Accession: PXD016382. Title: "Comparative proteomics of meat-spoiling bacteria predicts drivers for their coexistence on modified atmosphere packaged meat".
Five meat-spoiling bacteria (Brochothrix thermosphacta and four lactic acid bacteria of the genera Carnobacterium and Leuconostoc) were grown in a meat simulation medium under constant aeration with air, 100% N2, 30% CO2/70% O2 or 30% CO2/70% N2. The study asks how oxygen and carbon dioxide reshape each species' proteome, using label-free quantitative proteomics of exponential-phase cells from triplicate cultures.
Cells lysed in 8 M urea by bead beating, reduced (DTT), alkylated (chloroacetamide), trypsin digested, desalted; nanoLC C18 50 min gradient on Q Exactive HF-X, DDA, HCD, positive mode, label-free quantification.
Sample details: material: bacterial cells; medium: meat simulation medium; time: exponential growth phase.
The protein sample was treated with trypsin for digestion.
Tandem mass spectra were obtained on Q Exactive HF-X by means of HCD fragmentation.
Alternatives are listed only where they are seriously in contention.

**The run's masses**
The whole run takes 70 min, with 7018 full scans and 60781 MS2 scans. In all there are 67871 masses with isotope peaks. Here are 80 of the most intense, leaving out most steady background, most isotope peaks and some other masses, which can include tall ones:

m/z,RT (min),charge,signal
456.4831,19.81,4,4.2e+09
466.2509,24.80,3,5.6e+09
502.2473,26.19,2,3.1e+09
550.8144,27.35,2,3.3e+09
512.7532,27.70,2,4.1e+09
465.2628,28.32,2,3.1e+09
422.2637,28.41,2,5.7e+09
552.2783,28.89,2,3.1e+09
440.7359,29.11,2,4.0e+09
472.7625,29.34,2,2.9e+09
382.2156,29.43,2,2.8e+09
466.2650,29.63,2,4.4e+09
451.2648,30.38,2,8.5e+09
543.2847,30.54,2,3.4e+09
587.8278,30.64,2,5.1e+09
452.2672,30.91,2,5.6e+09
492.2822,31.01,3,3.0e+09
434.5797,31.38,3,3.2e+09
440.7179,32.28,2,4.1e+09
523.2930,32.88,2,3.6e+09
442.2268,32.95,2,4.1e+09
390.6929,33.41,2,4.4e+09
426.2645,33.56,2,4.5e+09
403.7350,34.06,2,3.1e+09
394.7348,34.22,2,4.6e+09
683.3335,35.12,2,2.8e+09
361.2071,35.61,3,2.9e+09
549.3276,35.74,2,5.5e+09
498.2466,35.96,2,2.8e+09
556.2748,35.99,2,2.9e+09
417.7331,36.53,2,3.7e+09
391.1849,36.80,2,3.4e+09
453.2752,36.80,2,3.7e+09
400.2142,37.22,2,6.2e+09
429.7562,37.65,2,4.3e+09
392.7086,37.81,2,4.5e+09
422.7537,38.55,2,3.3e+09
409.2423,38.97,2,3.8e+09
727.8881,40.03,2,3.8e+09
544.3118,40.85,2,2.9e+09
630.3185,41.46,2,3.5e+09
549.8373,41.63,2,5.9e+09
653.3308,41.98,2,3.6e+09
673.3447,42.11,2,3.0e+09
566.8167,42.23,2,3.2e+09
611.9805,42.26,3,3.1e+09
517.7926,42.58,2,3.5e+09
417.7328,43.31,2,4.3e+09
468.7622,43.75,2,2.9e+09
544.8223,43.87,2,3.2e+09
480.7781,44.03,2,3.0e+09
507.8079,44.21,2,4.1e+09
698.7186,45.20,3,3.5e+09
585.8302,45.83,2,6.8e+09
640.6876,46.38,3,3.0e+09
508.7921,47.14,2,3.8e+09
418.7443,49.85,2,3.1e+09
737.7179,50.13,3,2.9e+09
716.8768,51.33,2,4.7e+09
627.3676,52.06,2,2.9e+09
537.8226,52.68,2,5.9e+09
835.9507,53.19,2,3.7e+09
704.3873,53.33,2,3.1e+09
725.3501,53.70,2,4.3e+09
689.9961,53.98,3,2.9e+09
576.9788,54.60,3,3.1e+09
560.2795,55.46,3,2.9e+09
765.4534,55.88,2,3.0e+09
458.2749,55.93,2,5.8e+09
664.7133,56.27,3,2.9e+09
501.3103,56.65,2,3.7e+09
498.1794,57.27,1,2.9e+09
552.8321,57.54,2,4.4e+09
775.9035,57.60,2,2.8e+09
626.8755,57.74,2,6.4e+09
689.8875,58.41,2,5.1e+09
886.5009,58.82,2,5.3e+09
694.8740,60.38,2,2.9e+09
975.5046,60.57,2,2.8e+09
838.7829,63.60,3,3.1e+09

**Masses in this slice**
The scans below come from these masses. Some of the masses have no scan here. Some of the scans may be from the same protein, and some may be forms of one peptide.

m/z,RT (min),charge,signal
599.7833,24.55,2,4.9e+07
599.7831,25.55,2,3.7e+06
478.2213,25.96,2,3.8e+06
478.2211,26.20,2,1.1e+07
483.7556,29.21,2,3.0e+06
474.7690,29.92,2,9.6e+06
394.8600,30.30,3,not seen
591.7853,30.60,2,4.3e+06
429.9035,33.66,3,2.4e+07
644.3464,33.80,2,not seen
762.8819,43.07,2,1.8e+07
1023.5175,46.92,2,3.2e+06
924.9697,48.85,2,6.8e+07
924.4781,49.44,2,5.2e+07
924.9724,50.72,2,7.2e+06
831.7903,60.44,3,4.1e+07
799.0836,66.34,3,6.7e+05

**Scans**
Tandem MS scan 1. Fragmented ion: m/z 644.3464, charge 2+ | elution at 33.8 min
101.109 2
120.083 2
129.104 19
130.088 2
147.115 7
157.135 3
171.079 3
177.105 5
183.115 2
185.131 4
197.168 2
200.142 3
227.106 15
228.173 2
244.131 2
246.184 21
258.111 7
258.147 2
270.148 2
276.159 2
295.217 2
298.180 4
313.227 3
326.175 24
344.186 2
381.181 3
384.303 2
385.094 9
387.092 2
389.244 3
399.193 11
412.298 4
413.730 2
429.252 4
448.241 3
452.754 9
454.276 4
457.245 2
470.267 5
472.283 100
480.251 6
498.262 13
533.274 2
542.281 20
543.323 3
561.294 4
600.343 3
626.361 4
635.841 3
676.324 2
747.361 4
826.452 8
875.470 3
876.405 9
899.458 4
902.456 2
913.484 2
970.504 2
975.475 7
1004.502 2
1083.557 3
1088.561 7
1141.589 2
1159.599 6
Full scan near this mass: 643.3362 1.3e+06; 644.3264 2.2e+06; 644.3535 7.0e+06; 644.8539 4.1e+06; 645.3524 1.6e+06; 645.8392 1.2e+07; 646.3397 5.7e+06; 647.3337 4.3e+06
Match: KALVEADGDLEK, 90%
Annotated peaks: a1+ at 101.109; y1-H2O+ at 129.104; y1-NH3+ at 130.088; y1+ at 147.115; b2-NH3+ at 183.115; b2+ at 200.142; y2-H2O+ at 258.147; y2+ at 276.159; b3-H2O+ at 295.217; b6-NH3++ at 298.180; b3+ at 313.227; a4+ at 384.303; y3+ at 389.244; b4+ at 412.298; b10-NH3++ at 498.262; y5+ at 561.294; precursor-NH3++ at 635.841; y6+ at 676.324; y7+ at 747.361; y8+ at 876.405; b9+ at 899.458; y9+ at 975.475; y10+ at 1088.561; b11+ at 1141.589; y11+ at 1159.599

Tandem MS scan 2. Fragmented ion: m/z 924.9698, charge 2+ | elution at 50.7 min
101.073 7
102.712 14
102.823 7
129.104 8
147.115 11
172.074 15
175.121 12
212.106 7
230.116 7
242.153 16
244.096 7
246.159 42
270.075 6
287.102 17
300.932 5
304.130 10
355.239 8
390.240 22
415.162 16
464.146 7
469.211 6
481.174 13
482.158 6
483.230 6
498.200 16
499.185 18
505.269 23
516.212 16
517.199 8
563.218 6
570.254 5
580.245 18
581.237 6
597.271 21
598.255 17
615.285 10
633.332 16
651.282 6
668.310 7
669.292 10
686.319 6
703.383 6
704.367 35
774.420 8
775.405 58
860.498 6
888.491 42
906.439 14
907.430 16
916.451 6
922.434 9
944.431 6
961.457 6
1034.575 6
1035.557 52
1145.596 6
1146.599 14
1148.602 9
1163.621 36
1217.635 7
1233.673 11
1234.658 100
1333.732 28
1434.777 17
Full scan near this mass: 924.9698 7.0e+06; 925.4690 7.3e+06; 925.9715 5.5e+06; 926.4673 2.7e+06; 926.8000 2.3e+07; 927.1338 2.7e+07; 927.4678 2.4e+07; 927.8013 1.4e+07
Match: NGDQTVAQFIAAQN(+0.98)GSVK, 99%
Annotated peaks: imm(Q) at 101.073; y1-H2O+ at 129.104; y1+ at 147.115; b2+ at 172.074; int(QT-H2O) at 212.106; int(QT) at 230.116; int(DQ) at 244.096; b3-NH3+ at 270.075; b3+ at 287.102; y4+ at 390.240; b4+ at 415.162; b5-H2O+ at 498.200; b5-NH3+ at 499.185; y5+ at 505.269; b5+ at 516.212; b6-H2O+ at 597.271; b6-NH3+ at 598.255; b6+ at 615.285; y6+ at 633.332; b7-H2O+ at 668.310; b7-NH3+ at 669.292; b7+ at 686.319; y7+ at 704.367; y8+ at 775.405; y9+ at 888.491; precursor-NH3++ at 916.451; b9-NH3+ at 944.431; b9+ at 961.457; y10+ at 1035.557; y11-NH3+ at 1146.599; y11+ at 1163.621; y12-NH3+ at 1217.635; y12+ at 1234.658; y13+ at 1333.732; y14+ at 1434.777

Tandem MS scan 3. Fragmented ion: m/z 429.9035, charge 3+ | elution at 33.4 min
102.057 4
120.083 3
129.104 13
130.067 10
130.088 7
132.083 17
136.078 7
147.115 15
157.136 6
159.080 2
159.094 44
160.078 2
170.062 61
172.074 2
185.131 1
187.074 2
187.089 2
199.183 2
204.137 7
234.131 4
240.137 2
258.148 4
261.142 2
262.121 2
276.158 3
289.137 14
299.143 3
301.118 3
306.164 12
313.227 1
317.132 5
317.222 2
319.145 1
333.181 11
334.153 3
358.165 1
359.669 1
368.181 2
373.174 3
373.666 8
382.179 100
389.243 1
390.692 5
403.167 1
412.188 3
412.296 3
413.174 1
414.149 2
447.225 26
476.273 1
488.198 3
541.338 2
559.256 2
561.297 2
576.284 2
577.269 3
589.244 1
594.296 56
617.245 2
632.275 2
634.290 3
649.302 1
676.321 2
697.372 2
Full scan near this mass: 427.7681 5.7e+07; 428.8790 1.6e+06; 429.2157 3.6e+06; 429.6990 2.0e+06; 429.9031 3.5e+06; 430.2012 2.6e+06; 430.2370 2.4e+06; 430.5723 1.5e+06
Same neutral mass as scan 1, in a different charge state and at about the same time. The peaks in common include that scan's b3+, b4+, y1+, y2+, y3+, y5+ and y6+.
Match: KALVEADGDLEK, 90%
Annotated peaks: imm(E) at 102.057; y1-H2O+ at 129.104; y2-NH3++ at 130.067; y1-NH3+ at 130.088; y1+ at 147.115; y2-H2O+ at 258.148; y2+ at 276.158; b3+ at 313.227; y3+ at 389.243; b4+ at 412.296; b5+ at 541.338; y5+ at 561.297; y6+ at 676.321

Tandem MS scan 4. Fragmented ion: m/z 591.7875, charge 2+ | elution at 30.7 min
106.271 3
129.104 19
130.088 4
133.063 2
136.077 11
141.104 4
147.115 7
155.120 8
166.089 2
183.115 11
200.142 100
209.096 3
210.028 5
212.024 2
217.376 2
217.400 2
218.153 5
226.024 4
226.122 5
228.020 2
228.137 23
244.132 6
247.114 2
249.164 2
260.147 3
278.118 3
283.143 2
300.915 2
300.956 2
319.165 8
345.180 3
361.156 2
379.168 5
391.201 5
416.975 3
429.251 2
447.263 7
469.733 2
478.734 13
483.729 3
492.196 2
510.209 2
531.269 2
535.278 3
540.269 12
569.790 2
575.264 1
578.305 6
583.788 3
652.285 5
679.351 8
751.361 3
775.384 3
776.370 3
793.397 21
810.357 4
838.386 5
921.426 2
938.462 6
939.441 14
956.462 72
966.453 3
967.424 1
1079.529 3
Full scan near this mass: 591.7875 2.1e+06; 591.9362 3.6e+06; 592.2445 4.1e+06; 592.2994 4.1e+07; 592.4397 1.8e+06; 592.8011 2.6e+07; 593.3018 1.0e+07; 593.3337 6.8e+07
Match: DKTSVGMMDAK, 90%
Annotated peaks: y1-H2O+ at 129.104; y1-NH3+ at 130.088; y1+ at 147.115; y2-H2O+ at 200.142; y2+ at 218.153; b2-H2O+ at 226.122; b2+ at 244.132; b3+ at 345.180; b10-NH3++ at 510.209; y6+ at 652.285; y7+ at 751.361; y8+ at 838.386; y9-H2O+ at 921.426; y9+ at 939.441
Likely interfering peptide: NIYNTMKGDK (2+), giving b2+ at 228.137; y3+ at 319.165; b3+ at 391.201; y4+ at 447.263; y5+ at 578.305; y6+ at 679.351; y7+ at 793.397; y8+ at 956.462

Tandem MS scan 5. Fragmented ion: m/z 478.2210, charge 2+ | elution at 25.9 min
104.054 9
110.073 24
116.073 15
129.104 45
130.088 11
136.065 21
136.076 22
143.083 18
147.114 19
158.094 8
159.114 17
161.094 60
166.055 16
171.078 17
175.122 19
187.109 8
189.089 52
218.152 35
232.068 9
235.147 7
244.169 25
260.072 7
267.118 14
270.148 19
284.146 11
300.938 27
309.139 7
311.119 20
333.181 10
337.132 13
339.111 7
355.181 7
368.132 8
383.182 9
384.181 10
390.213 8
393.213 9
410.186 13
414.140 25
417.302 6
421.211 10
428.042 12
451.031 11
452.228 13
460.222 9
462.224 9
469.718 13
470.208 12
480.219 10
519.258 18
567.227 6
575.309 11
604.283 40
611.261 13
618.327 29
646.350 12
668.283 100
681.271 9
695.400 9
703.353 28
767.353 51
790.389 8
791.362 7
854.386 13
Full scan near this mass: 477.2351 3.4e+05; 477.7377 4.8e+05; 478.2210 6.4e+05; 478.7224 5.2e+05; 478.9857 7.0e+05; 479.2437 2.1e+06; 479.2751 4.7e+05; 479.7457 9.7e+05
Against scan 4, the neutral mass is about 227.13 Da lighter. Recurring here: scan 4's y1+ and y2+. Moved by the same mass: scan 4's y8+ to 611.261 (y5+ here).
Match: TSVGMM(+15.99)DAK, 95%
Annotated peaks: imm(M) at 104.054; y1-H2O+ at 129.104; y1-NH3+ at 130.088; y1+ at 147.114; a2+ at 161.094; b2-H2O+ at 171.078; b2+ at 189.089; y2+ at 218.152; b3-H2O+ at 270.148; y3+ at 333.181; y7++ at 384.181; y4+ at 480.219; y6-CH4SO+ at 604.283; y5+ at 611.261; y6+ at 668.283; y7-CH4SO+ at 703.353; y7+ at 767.353; y8-CH4SO+ at 790.389; y8+ at 854.386

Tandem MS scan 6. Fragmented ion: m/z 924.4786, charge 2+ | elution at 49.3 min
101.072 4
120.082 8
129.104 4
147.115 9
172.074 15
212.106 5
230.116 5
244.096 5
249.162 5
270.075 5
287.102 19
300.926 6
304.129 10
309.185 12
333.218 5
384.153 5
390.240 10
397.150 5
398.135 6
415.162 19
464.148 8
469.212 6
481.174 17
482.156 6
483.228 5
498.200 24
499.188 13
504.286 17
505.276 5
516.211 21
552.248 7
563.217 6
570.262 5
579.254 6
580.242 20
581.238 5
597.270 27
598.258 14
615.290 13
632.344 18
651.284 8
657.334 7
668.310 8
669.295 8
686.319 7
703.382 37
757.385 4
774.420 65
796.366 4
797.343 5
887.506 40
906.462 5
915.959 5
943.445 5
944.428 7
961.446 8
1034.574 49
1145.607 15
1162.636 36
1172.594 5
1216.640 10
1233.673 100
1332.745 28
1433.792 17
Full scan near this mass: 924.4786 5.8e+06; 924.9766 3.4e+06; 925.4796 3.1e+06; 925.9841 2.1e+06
Against scan 2, this peptide measures about 0.98 Da lighter. The peaks in common include that scan's b2+, b3+, b4+, b5+, b7+, b9+, y1+ and y4+. Shifted by that mass: that scan's y5+ to 504.286, y6+ to 632.344, y7+ to 703.382, y8+ to 774.420, y9+ to 887.506.
Match: NGDQTVAQFIAAQNGSVK, 99%
Annotated peaks: imm(Q) at 101.072; imm(F) at 120.082; y1-H2O+ at 129.104; y1+ at 147.115; b2+ at 172.074; int(QT-H2O) at 212.106; int(QT) at 230.116; int(DQ) at 244.096; b3-NH3+ at 270.075; b3+ at 287.102; y3+ at 333.218; y4+ at 390.240; b4-H2O+ at 397.150; b4-NH3+ at 398.135; b4+ at 415.162; b5-H2O+ at 498.200; b5-NH3+ at 499.188; y5+ at 504.286; b5+ at 516.211; b6-H2O+ at 597.270; b6-NH3+ at 598.258; y6+ at 632.344; b7-H2O+ at 668.310; b7-NH3+ at 669.295; b7+ at 686.319; y7+ at 703.382; y8+ at 774.420; b8-H2O+ at 796.366; y9+ at 887.506; precursor-NH3++ at 915.959; b9-H2O+ at 943.445; b9-NH3+ at 944.428; b9+ at 961.446; y10+ at 1034.574; y11-NH3+ at 1145.607; y11+ at 1162.636; y12-NH3+ at 1216.640; y12+ at 1233.673; y13+ at 1332.745; y14+ at 1433.792

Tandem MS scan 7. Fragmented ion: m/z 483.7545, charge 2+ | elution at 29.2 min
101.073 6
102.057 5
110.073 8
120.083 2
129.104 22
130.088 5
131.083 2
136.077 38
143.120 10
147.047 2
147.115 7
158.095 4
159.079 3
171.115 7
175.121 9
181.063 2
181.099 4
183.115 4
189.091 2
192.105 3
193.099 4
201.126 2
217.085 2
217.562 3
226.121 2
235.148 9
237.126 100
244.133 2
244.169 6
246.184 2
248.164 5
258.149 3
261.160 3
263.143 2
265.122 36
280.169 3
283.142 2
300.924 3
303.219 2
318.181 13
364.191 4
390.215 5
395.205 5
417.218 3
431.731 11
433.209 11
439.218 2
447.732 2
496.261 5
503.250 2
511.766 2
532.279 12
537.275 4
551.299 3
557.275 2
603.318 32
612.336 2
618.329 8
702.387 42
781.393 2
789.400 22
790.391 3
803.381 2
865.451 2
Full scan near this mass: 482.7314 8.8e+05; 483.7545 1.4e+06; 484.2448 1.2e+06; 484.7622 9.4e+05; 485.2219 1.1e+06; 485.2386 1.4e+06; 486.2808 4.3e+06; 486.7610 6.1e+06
Match: TYVAVDGNK, 99%
Annotated peaks: y1-H2O+ at 129.104; y1-NH3+ at 130.088; imm(Y) at 136.077; int(VA-CO) at 143.120; y1+ at 147.115; int(VA) at 171.115; int(YV-CO) at 235.148; a2+ at 237.126; y2-NH3+ at 244.133; y2+ at 261.160; int(YV) at 263.143; b2+ at 265.122; y3+ at 318.181; b3+ at 364.191; b4-H2O+ at 417.218; y4+ at 433.209; y5+ at 532.279; y6+ at 603.318; y7+ at 702.387; y8+ at 865.451

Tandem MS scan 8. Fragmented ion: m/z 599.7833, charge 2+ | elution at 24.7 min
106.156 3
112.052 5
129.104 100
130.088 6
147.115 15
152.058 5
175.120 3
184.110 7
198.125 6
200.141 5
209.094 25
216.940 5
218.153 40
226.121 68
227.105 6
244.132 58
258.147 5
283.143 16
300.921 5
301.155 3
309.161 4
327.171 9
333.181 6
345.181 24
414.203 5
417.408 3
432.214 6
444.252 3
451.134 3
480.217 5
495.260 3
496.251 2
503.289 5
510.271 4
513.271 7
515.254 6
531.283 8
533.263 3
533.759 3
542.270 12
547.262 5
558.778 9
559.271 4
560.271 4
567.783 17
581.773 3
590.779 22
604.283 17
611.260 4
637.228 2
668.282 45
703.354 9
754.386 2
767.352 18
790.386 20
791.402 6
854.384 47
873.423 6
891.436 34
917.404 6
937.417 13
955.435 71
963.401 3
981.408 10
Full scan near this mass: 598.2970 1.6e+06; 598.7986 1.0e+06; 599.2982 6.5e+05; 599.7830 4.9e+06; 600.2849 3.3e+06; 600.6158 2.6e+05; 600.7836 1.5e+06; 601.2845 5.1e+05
Relative to scan 4, the neutral mass is about 15.99 Da heavier. The peaks in common include that scan's b2+, b3+, y1+ and y2+. Shifted by that mass: scan 4's y6+ to 668.282, y7+ to 767.352, y8+ to 854.384, y9+ to 955.435.
Match: DKTSVGMM(+15.99)DAK, 90% or DKTSVGM(+15.99)MDAK, 5%
Positional isomers that this scan does not fully resolve.
Annotated peaks (top candidate): y1-H2O+ at 129.104; y1-NH3+ at 130.088; y1+ at 147.115; y2-H2O+ at 200.141; y2+ at 218.153; b2-H2O+ at 226.121; b2-NH3+ at 227.105; b2+ at 244.132; b3-H2O+ at 327.171; y3+ at 333.181; b3+ at 345.181; b4-H2O+ at 414.203; b4+ at 432.214; int(GMM(+15.99)D) at 451.134; y4+ at 480.217; a5+ at 503.289; y10-CH4SO++ at 510.271; b5-H2O+ at 513.271; b5+ at 531.283; y10-H2O++ at 533.263; y10-NH3++ at 533.759; y10++ at 542.270; y5-CH4SO+ at 547.262; precursor-CH4SO++ at 567.783; precursor-H2O++ at 590.779; y6-CH4SO+ at 604.283; y5+ at 611.260; y6+ at 668.282; y7-CH4SO+ at 703.354; y7+ at 767.352; y8-CH4SO+ at 790.386; y8+ at 854.384; y9-CH4SO+ at 891.436; y9-H2O+ at 937.417; y9+ at 955.435; b9-H2O+ at 963.401; b9+ at 981.408

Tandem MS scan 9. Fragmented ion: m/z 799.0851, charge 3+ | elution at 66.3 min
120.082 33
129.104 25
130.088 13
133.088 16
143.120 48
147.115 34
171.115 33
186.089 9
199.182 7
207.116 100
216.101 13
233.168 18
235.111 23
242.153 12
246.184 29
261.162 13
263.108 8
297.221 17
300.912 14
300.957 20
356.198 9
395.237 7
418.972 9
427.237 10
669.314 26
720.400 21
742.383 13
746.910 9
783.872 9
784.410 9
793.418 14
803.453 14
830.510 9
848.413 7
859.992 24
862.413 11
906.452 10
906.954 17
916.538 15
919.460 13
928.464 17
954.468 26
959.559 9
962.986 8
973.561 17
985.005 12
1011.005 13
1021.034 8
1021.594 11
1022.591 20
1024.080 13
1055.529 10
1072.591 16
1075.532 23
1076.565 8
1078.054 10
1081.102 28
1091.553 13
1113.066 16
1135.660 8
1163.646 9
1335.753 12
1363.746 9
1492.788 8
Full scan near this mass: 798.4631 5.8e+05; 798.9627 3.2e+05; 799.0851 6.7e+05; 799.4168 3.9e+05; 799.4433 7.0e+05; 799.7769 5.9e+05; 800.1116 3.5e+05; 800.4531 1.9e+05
Match: AVANAIVEFTPADVESALALEVK with a calcium ion in place of two protons (+37.947 Da); the site is not settled, 40%
Annotated peaks: imm(F) at 120.082; y1-H2O+ at 129.104; y1-NH3+ at 130.088; a2+ at 143.120; y1+ at 147.115; b2+ at 171.115; b3+ at 242.153; y2+ at 246.184; b4+ at 356.198; b5+ at 427.237; y21+++ at 742.383; precursor-NH3+++ at 793.418; y8+ at 830.510; y17-H2O++ at 919.460; y17++ at 928.464; y9+ at 959.559; y18++ at 985.005; y21++ at 1113.066

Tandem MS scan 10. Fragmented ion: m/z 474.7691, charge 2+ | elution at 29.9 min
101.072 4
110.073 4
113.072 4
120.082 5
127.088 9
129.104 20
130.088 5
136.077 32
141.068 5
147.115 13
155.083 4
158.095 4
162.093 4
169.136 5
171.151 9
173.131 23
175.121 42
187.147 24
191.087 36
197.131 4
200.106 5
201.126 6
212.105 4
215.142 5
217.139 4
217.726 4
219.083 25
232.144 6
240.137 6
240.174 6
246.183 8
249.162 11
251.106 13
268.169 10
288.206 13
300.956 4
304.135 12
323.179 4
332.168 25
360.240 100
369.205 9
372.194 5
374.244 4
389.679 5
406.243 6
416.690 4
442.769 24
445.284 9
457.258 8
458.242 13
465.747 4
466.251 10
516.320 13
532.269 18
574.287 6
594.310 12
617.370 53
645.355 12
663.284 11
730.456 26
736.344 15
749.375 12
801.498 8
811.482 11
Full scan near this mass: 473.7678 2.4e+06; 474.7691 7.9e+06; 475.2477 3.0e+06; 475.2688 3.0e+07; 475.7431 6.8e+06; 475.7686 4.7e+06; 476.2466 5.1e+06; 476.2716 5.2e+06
Match: M(+15.99)AITAAQVK, 99%
Annotated peaks: imm(Q) at 101.072; y1-H2O+ at 129.104; y1-NH3+ at 130.088; y1+ at 147.115; b2-CH4SO+ at 155.083; a2+ at 191.087; b2+ at 219.083; y2+ at 246.183; b3-CH4SO+ at 268.169; b3+ at 332.168; int(TAAQ) at 372.194; y3+ at 374.244; precursor-CH4SO++ at 442.769; y4+ at 445.284; precursor-NH3++ at 466.251; y5+ at 516.320; y6+ at 617.370; y7+ at 730.456; y8+ at 801.498

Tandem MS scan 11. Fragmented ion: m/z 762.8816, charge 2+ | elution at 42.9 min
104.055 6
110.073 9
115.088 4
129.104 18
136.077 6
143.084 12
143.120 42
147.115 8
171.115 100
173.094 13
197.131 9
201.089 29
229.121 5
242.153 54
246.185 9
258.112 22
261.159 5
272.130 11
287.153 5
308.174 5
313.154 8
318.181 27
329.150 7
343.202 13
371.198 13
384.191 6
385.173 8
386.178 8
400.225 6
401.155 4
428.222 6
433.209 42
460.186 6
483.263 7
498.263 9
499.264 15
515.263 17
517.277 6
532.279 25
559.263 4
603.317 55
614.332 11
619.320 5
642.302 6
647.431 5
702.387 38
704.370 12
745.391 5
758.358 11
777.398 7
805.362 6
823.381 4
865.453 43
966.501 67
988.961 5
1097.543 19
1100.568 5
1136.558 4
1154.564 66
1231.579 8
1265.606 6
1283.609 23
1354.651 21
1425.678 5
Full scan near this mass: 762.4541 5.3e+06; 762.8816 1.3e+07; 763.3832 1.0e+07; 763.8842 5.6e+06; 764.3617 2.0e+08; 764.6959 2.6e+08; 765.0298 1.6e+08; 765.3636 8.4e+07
Relative to scan 7, this peptide measures about 558.25 Da heavier. Recurring here: that scan's y1+, y2+, y3+, y4+, y5+, y6+, y7+ and y8+. Moved by the same mass: that scan's b2+ to 823.381 (b8+ here).
Match: VAAEGMTYVAVDGNK, 99%
Annotated peaks: imm(M) at 104.055; int(AA-CO) at 115.088; y1-H2O+ at 129.104; imm(Y) at 136.077; int(AA) at 143.084; a2+ at 143.120; y1+ at 147.115; b2+ at 171.115; int(AE-CO) at 173.094; int(AE) at 201.089; b3+ at 242.153; int(AEG) at 258.112; y2+ at 261.159; int(AAE) at 272.130; y3+ at 318.181; int(AAEG) at 329.150; a4+ at 343.202; b4+ at 371.198; a5+ at 400.225; b5+ at 428.222; y4+ at 433.209; y5+ at 532.279; b6+ at 559.263; y6+ at 603.317; y12++ at 642.302; y7+ at 702.387; b8-H2O+ at 805.362; b8+ at 823.381; y8+ at 865.453; y9+ at 966.501; y10+ at 1097.543; y11-H2O+ at 1136.558; y11+ at 1154.564; y12-H2O+ at 1265.606; y12+ at 1283.609; y13+ at 1354.651; y14+ at 1425.678

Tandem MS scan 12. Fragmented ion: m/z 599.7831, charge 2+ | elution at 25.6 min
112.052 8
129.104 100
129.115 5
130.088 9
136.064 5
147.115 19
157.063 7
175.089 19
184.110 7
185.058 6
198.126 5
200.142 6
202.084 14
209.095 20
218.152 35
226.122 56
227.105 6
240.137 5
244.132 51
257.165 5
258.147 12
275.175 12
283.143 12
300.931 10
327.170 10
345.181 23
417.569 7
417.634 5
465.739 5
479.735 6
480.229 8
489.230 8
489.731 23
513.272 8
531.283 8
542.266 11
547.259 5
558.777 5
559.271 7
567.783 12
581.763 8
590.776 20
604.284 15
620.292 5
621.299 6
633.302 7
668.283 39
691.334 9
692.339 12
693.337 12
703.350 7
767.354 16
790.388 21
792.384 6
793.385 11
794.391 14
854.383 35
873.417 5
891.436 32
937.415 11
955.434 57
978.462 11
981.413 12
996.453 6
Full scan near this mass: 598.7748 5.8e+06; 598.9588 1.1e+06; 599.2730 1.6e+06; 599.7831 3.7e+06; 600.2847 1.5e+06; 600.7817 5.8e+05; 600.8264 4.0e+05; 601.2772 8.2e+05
Same precursor as scan 8. Shared peaks include scan 8's b9+, y1+, y2+, y6+, y7+, y8+, y9+ and y10++.
Match: DKTSVGMM(+15.99)DAK, 50% or DKTSVGM(+15.99)MDAK, 45%
Positional isomers that this scan does not fully resolve.
Annotated peaks (top candidate): y1-H2O+ at 129.104; y1-NH3+ at 130.088; y1+ at 147.115; y2-H2O+ at 200.142; y2+ at 218.152; b2-H2O+ at 226.122; b2-NH3+ at 227.105; b2+ at 244.132; b3-H2O+ at 327.170; b3+ at 345.181; b5-H2O+ at 513.272; b5+ at 531.283; y10++ at 542.266; y5-CH4SO+ at 547.259; precursor-CH4SO++ at 567.783; precursor-H2O++ at 590.776; y6-CH4SO+ at 604.284; y6+ at 668.283; y7-CH4SO+ at 703.350; y7+ at 767.354; y8-CH4SO+ at 790.388; y8+ at 854.383; y9-CH4SO+ at 891.436; y9-H2O+ at 937.415; y9+ at 955.434; b9+ at 981.413

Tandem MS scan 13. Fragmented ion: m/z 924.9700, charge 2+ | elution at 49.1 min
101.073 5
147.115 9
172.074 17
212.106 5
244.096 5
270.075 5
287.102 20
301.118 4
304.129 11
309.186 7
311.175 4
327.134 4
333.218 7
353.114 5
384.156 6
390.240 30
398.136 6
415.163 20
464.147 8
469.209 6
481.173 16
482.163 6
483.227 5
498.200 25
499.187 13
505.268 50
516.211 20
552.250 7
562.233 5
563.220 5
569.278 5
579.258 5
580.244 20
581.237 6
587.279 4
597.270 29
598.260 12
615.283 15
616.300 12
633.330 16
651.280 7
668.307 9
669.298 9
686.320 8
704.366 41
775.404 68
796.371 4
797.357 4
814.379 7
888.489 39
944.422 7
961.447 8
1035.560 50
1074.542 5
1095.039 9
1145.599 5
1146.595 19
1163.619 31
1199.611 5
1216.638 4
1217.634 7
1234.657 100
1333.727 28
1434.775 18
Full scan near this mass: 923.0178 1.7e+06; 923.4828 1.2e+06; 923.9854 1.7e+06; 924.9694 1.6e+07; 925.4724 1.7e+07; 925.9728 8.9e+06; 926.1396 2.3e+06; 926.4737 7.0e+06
Same precursor as scan 2, but 2 min earlier. Shared peaks include that scan's y7+, y8+, y9+, y10+, y11+, y12+, y13+ and y14+.
Match: NGDQTVAQFIAAQN(+0.98)GSVK, 99%
Annotated peaks: imm(Q) at 101.073; y1+ at 147.115; b2+ at 172.074; int(DQ) at 244.096; b3-NH3+ at 270.075; b3+ at 287.102; int(GDQ) at 301.118; y3+ at 333.218; y4+ at 390.240; b4-NH3+ at 398.136; b4+ at 415.163; b5-H2O+ at 498.200; b5-NH3+ at 499.187; y5+ at 505.268; b5+ at 516.211; b6-H2O+ at 597.270; b6-NH3+ at 598.260; b6+ at 615.283; y6-NH3+ at 616.300; y6+ at 633.330; b7-H2O+ at 668.307; b7-NH3+ at 669.298; b7+ at 686.320; y7+ at 704.366; y8+ at 775.404; b8-H2O+ at 796.371; b8-NH3+ at 797.357; b8+ at 814.379; y9+ at 888.489; b9-NH3+ at 944.422; b9+ at 961.447; y10+ at 1035.560; b10+ at 1074.542; y11-H2O+ at 1145.599; y11-NH3+ at 1146.595; y11+ at 1163.619; y12-H2O+ at 1216.638; y12-NH3+ at 1217.634; y12+ at 1234.657; y13+ at 1333.727; y14+ at 1434.775

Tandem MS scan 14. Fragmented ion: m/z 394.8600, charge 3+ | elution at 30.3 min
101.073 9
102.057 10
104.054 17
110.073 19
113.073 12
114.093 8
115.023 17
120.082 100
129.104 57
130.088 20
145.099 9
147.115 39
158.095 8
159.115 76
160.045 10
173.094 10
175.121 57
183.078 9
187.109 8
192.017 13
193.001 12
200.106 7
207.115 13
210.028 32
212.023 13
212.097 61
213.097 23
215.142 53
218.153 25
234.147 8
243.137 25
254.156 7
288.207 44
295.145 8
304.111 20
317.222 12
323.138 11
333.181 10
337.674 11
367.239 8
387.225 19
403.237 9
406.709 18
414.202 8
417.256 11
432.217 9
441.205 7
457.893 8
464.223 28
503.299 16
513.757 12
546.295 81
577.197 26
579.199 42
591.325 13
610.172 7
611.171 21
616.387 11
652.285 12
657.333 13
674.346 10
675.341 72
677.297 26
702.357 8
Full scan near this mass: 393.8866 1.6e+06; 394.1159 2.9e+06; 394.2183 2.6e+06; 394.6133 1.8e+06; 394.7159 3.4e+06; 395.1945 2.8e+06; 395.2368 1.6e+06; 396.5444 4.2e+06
The same neutral mass as scan 4, in a different charge state and at about the same time. Shared peaks include that scan's y1+, y2+ and y6+.
Match: DKTSVGMMDAK, 90%
Annotated peaks: imm(M) at 104.054; y1-H2O+ at 129.104; y1-NH3+ at 130.088; y1+ at 147.115; b3++ at 173.094; y2+ at 218.153; y3+ at 333.181; b4-H2O+ at 414.202; b4+ at 432.217; y4+ at 464.223; y6+ at 652.285

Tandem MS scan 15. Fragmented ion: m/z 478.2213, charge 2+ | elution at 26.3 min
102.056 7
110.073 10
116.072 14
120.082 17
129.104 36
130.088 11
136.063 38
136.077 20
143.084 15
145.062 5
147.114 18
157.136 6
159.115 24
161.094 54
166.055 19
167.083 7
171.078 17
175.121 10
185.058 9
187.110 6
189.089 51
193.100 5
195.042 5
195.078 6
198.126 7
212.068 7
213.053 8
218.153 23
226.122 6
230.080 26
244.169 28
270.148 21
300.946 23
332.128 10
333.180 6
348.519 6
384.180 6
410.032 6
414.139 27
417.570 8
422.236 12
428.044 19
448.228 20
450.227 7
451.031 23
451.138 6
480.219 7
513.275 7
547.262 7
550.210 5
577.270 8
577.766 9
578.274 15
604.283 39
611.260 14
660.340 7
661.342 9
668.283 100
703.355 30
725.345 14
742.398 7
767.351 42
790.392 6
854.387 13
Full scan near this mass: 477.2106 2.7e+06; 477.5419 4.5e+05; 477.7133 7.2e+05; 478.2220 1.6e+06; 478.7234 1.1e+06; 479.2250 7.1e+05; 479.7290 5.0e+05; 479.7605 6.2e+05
Same precursor as scan 5 and at about the same time. Shared peaks include scan 5's y2+, y3+, y4+, y5+, y6+, y7+, y7++ and y8+.
Match: TSVGMM(+15.99)DAK, 95%
Annotated peaks: y1-H2O+ at 129.104; y1-NH3+ at 130.088; y1+ at 147.114; a2+ at 161.094; b2-H2O+ at 171.078; b2+ at 189.089; y2+ at 218.153; b3-H2O+ at 270.148; y3+ at 333.180; y7++ at 384.180; int(GMM(+15.99)D) at 451.138; y4+ at 480.219; y5-CH4SO+ at 547.262; y6-CH4SO+ at 604.283; y5+ at 611.260; y6+ at 668.283; y7-CH4SO+ at 703.355; y7+ at 767.351; y8-CH4SO+ at 790.392; y8+ at 854.387

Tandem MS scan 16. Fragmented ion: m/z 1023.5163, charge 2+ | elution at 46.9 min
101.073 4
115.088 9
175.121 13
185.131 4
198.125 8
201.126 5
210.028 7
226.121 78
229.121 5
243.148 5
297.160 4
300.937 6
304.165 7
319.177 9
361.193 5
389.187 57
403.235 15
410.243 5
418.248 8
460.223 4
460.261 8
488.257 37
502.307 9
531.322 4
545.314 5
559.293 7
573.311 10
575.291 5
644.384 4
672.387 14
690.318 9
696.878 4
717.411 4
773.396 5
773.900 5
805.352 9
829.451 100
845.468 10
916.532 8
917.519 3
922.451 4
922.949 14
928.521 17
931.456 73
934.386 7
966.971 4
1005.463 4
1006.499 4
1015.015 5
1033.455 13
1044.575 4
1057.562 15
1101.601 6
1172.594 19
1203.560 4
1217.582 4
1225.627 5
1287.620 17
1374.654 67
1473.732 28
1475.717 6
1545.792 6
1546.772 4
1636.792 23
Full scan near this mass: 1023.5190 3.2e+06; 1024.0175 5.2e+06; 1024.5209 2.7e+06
Match: IAPQYVSDDEVPTEVVER, 99%
Annotated peaks: imm(Q) at 101.073; y1+ at 175.121; b2+ at 185.131; int(PQ-CO) at 198.125; int(EV-CO) at 201.126; int(PQ) at 226.121; int(EV) at 229.121; int(APQ) at 297.160; y2+ at 304.165; int(PQY) at 389.187; y3+ at 403.235; b4+ at 410.243; int(APQY) at 460.223; int(PQYV) at 488.257; y4+ at 502.307; a5+ at 545.314; b5+ at 573.311; int(PQYVS) at 575.291; a6+ at 644.384; b6+ at 672.387; int(PQYVSD) at 690.318; y7+ at 829.451; y16-H2O++ at 922.451; y16-NH3++ at 922.949; y8+ at 928.521; y16++ at 931.456; y17++ at 966.971; y9+ at 1057.562; y10+ at 1172.594; b11+ at 1217.582; y11+ at 1287.620; y12+ at 1374.654; y13+ at 1473.732; y14+ at 1636.792

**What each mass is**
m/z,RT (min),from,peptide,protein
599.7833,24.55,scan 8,DKTSVGMM(+15.99)DAK (site uncertain),tsf
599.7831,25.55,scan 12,DKTSVGMM(+15.99)DAK (site uncertain),tsf
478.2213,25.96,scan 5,TSVGMM(+15.99)DAK,tsf
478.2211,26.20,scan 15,TSVGMM(+15.99)DAK,tsf
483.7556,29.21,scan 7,TYVAVDGNK,tsf
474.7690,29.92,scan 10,M(+15.99)AITAAQVK,tsf
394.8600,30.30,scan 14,DKTSVGMMDAK,tsf
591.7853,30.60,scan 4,DKTSVGMMDAK,tsf
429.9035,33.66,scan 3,KALVEADGDLEK,tsf
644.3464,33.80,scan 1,KALVEADGDLEK,tsf
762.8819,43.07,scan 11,VAAEGMTYVAVDGNK,tsf
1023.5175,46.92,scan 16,IAPQYVSDDEVPTEVVER,tsf
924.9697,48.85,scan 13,NGDQTVAQFIAAQN(+0.98)GSVK,a variant or close relative of tsf
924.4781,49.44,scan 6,NGDQTVAQFIAAQNGSVK,a variant or close relative of tsf
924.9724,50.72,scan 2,NGDQTVAQFIAAQN(+0.98)GSVK,a variant or close relative of tsf
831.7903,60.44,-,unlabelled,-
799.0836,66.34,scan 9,AVANAIVEFTPADVESALALEVK + a calcium ion in place of two protons (+37.947 Da) (site open) (only a guess),"tsf, if the peptide is right"

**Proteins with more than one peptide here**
- Scans 1, 2, 3, 4, 5, 6, 7, 8, 10, 11, 12, 13, 14, 15 and 16: 8 peptides of Elongation factor Ts (tsf, A0A9Q3T072) or of its close relatives. Scan 9 may belong here too.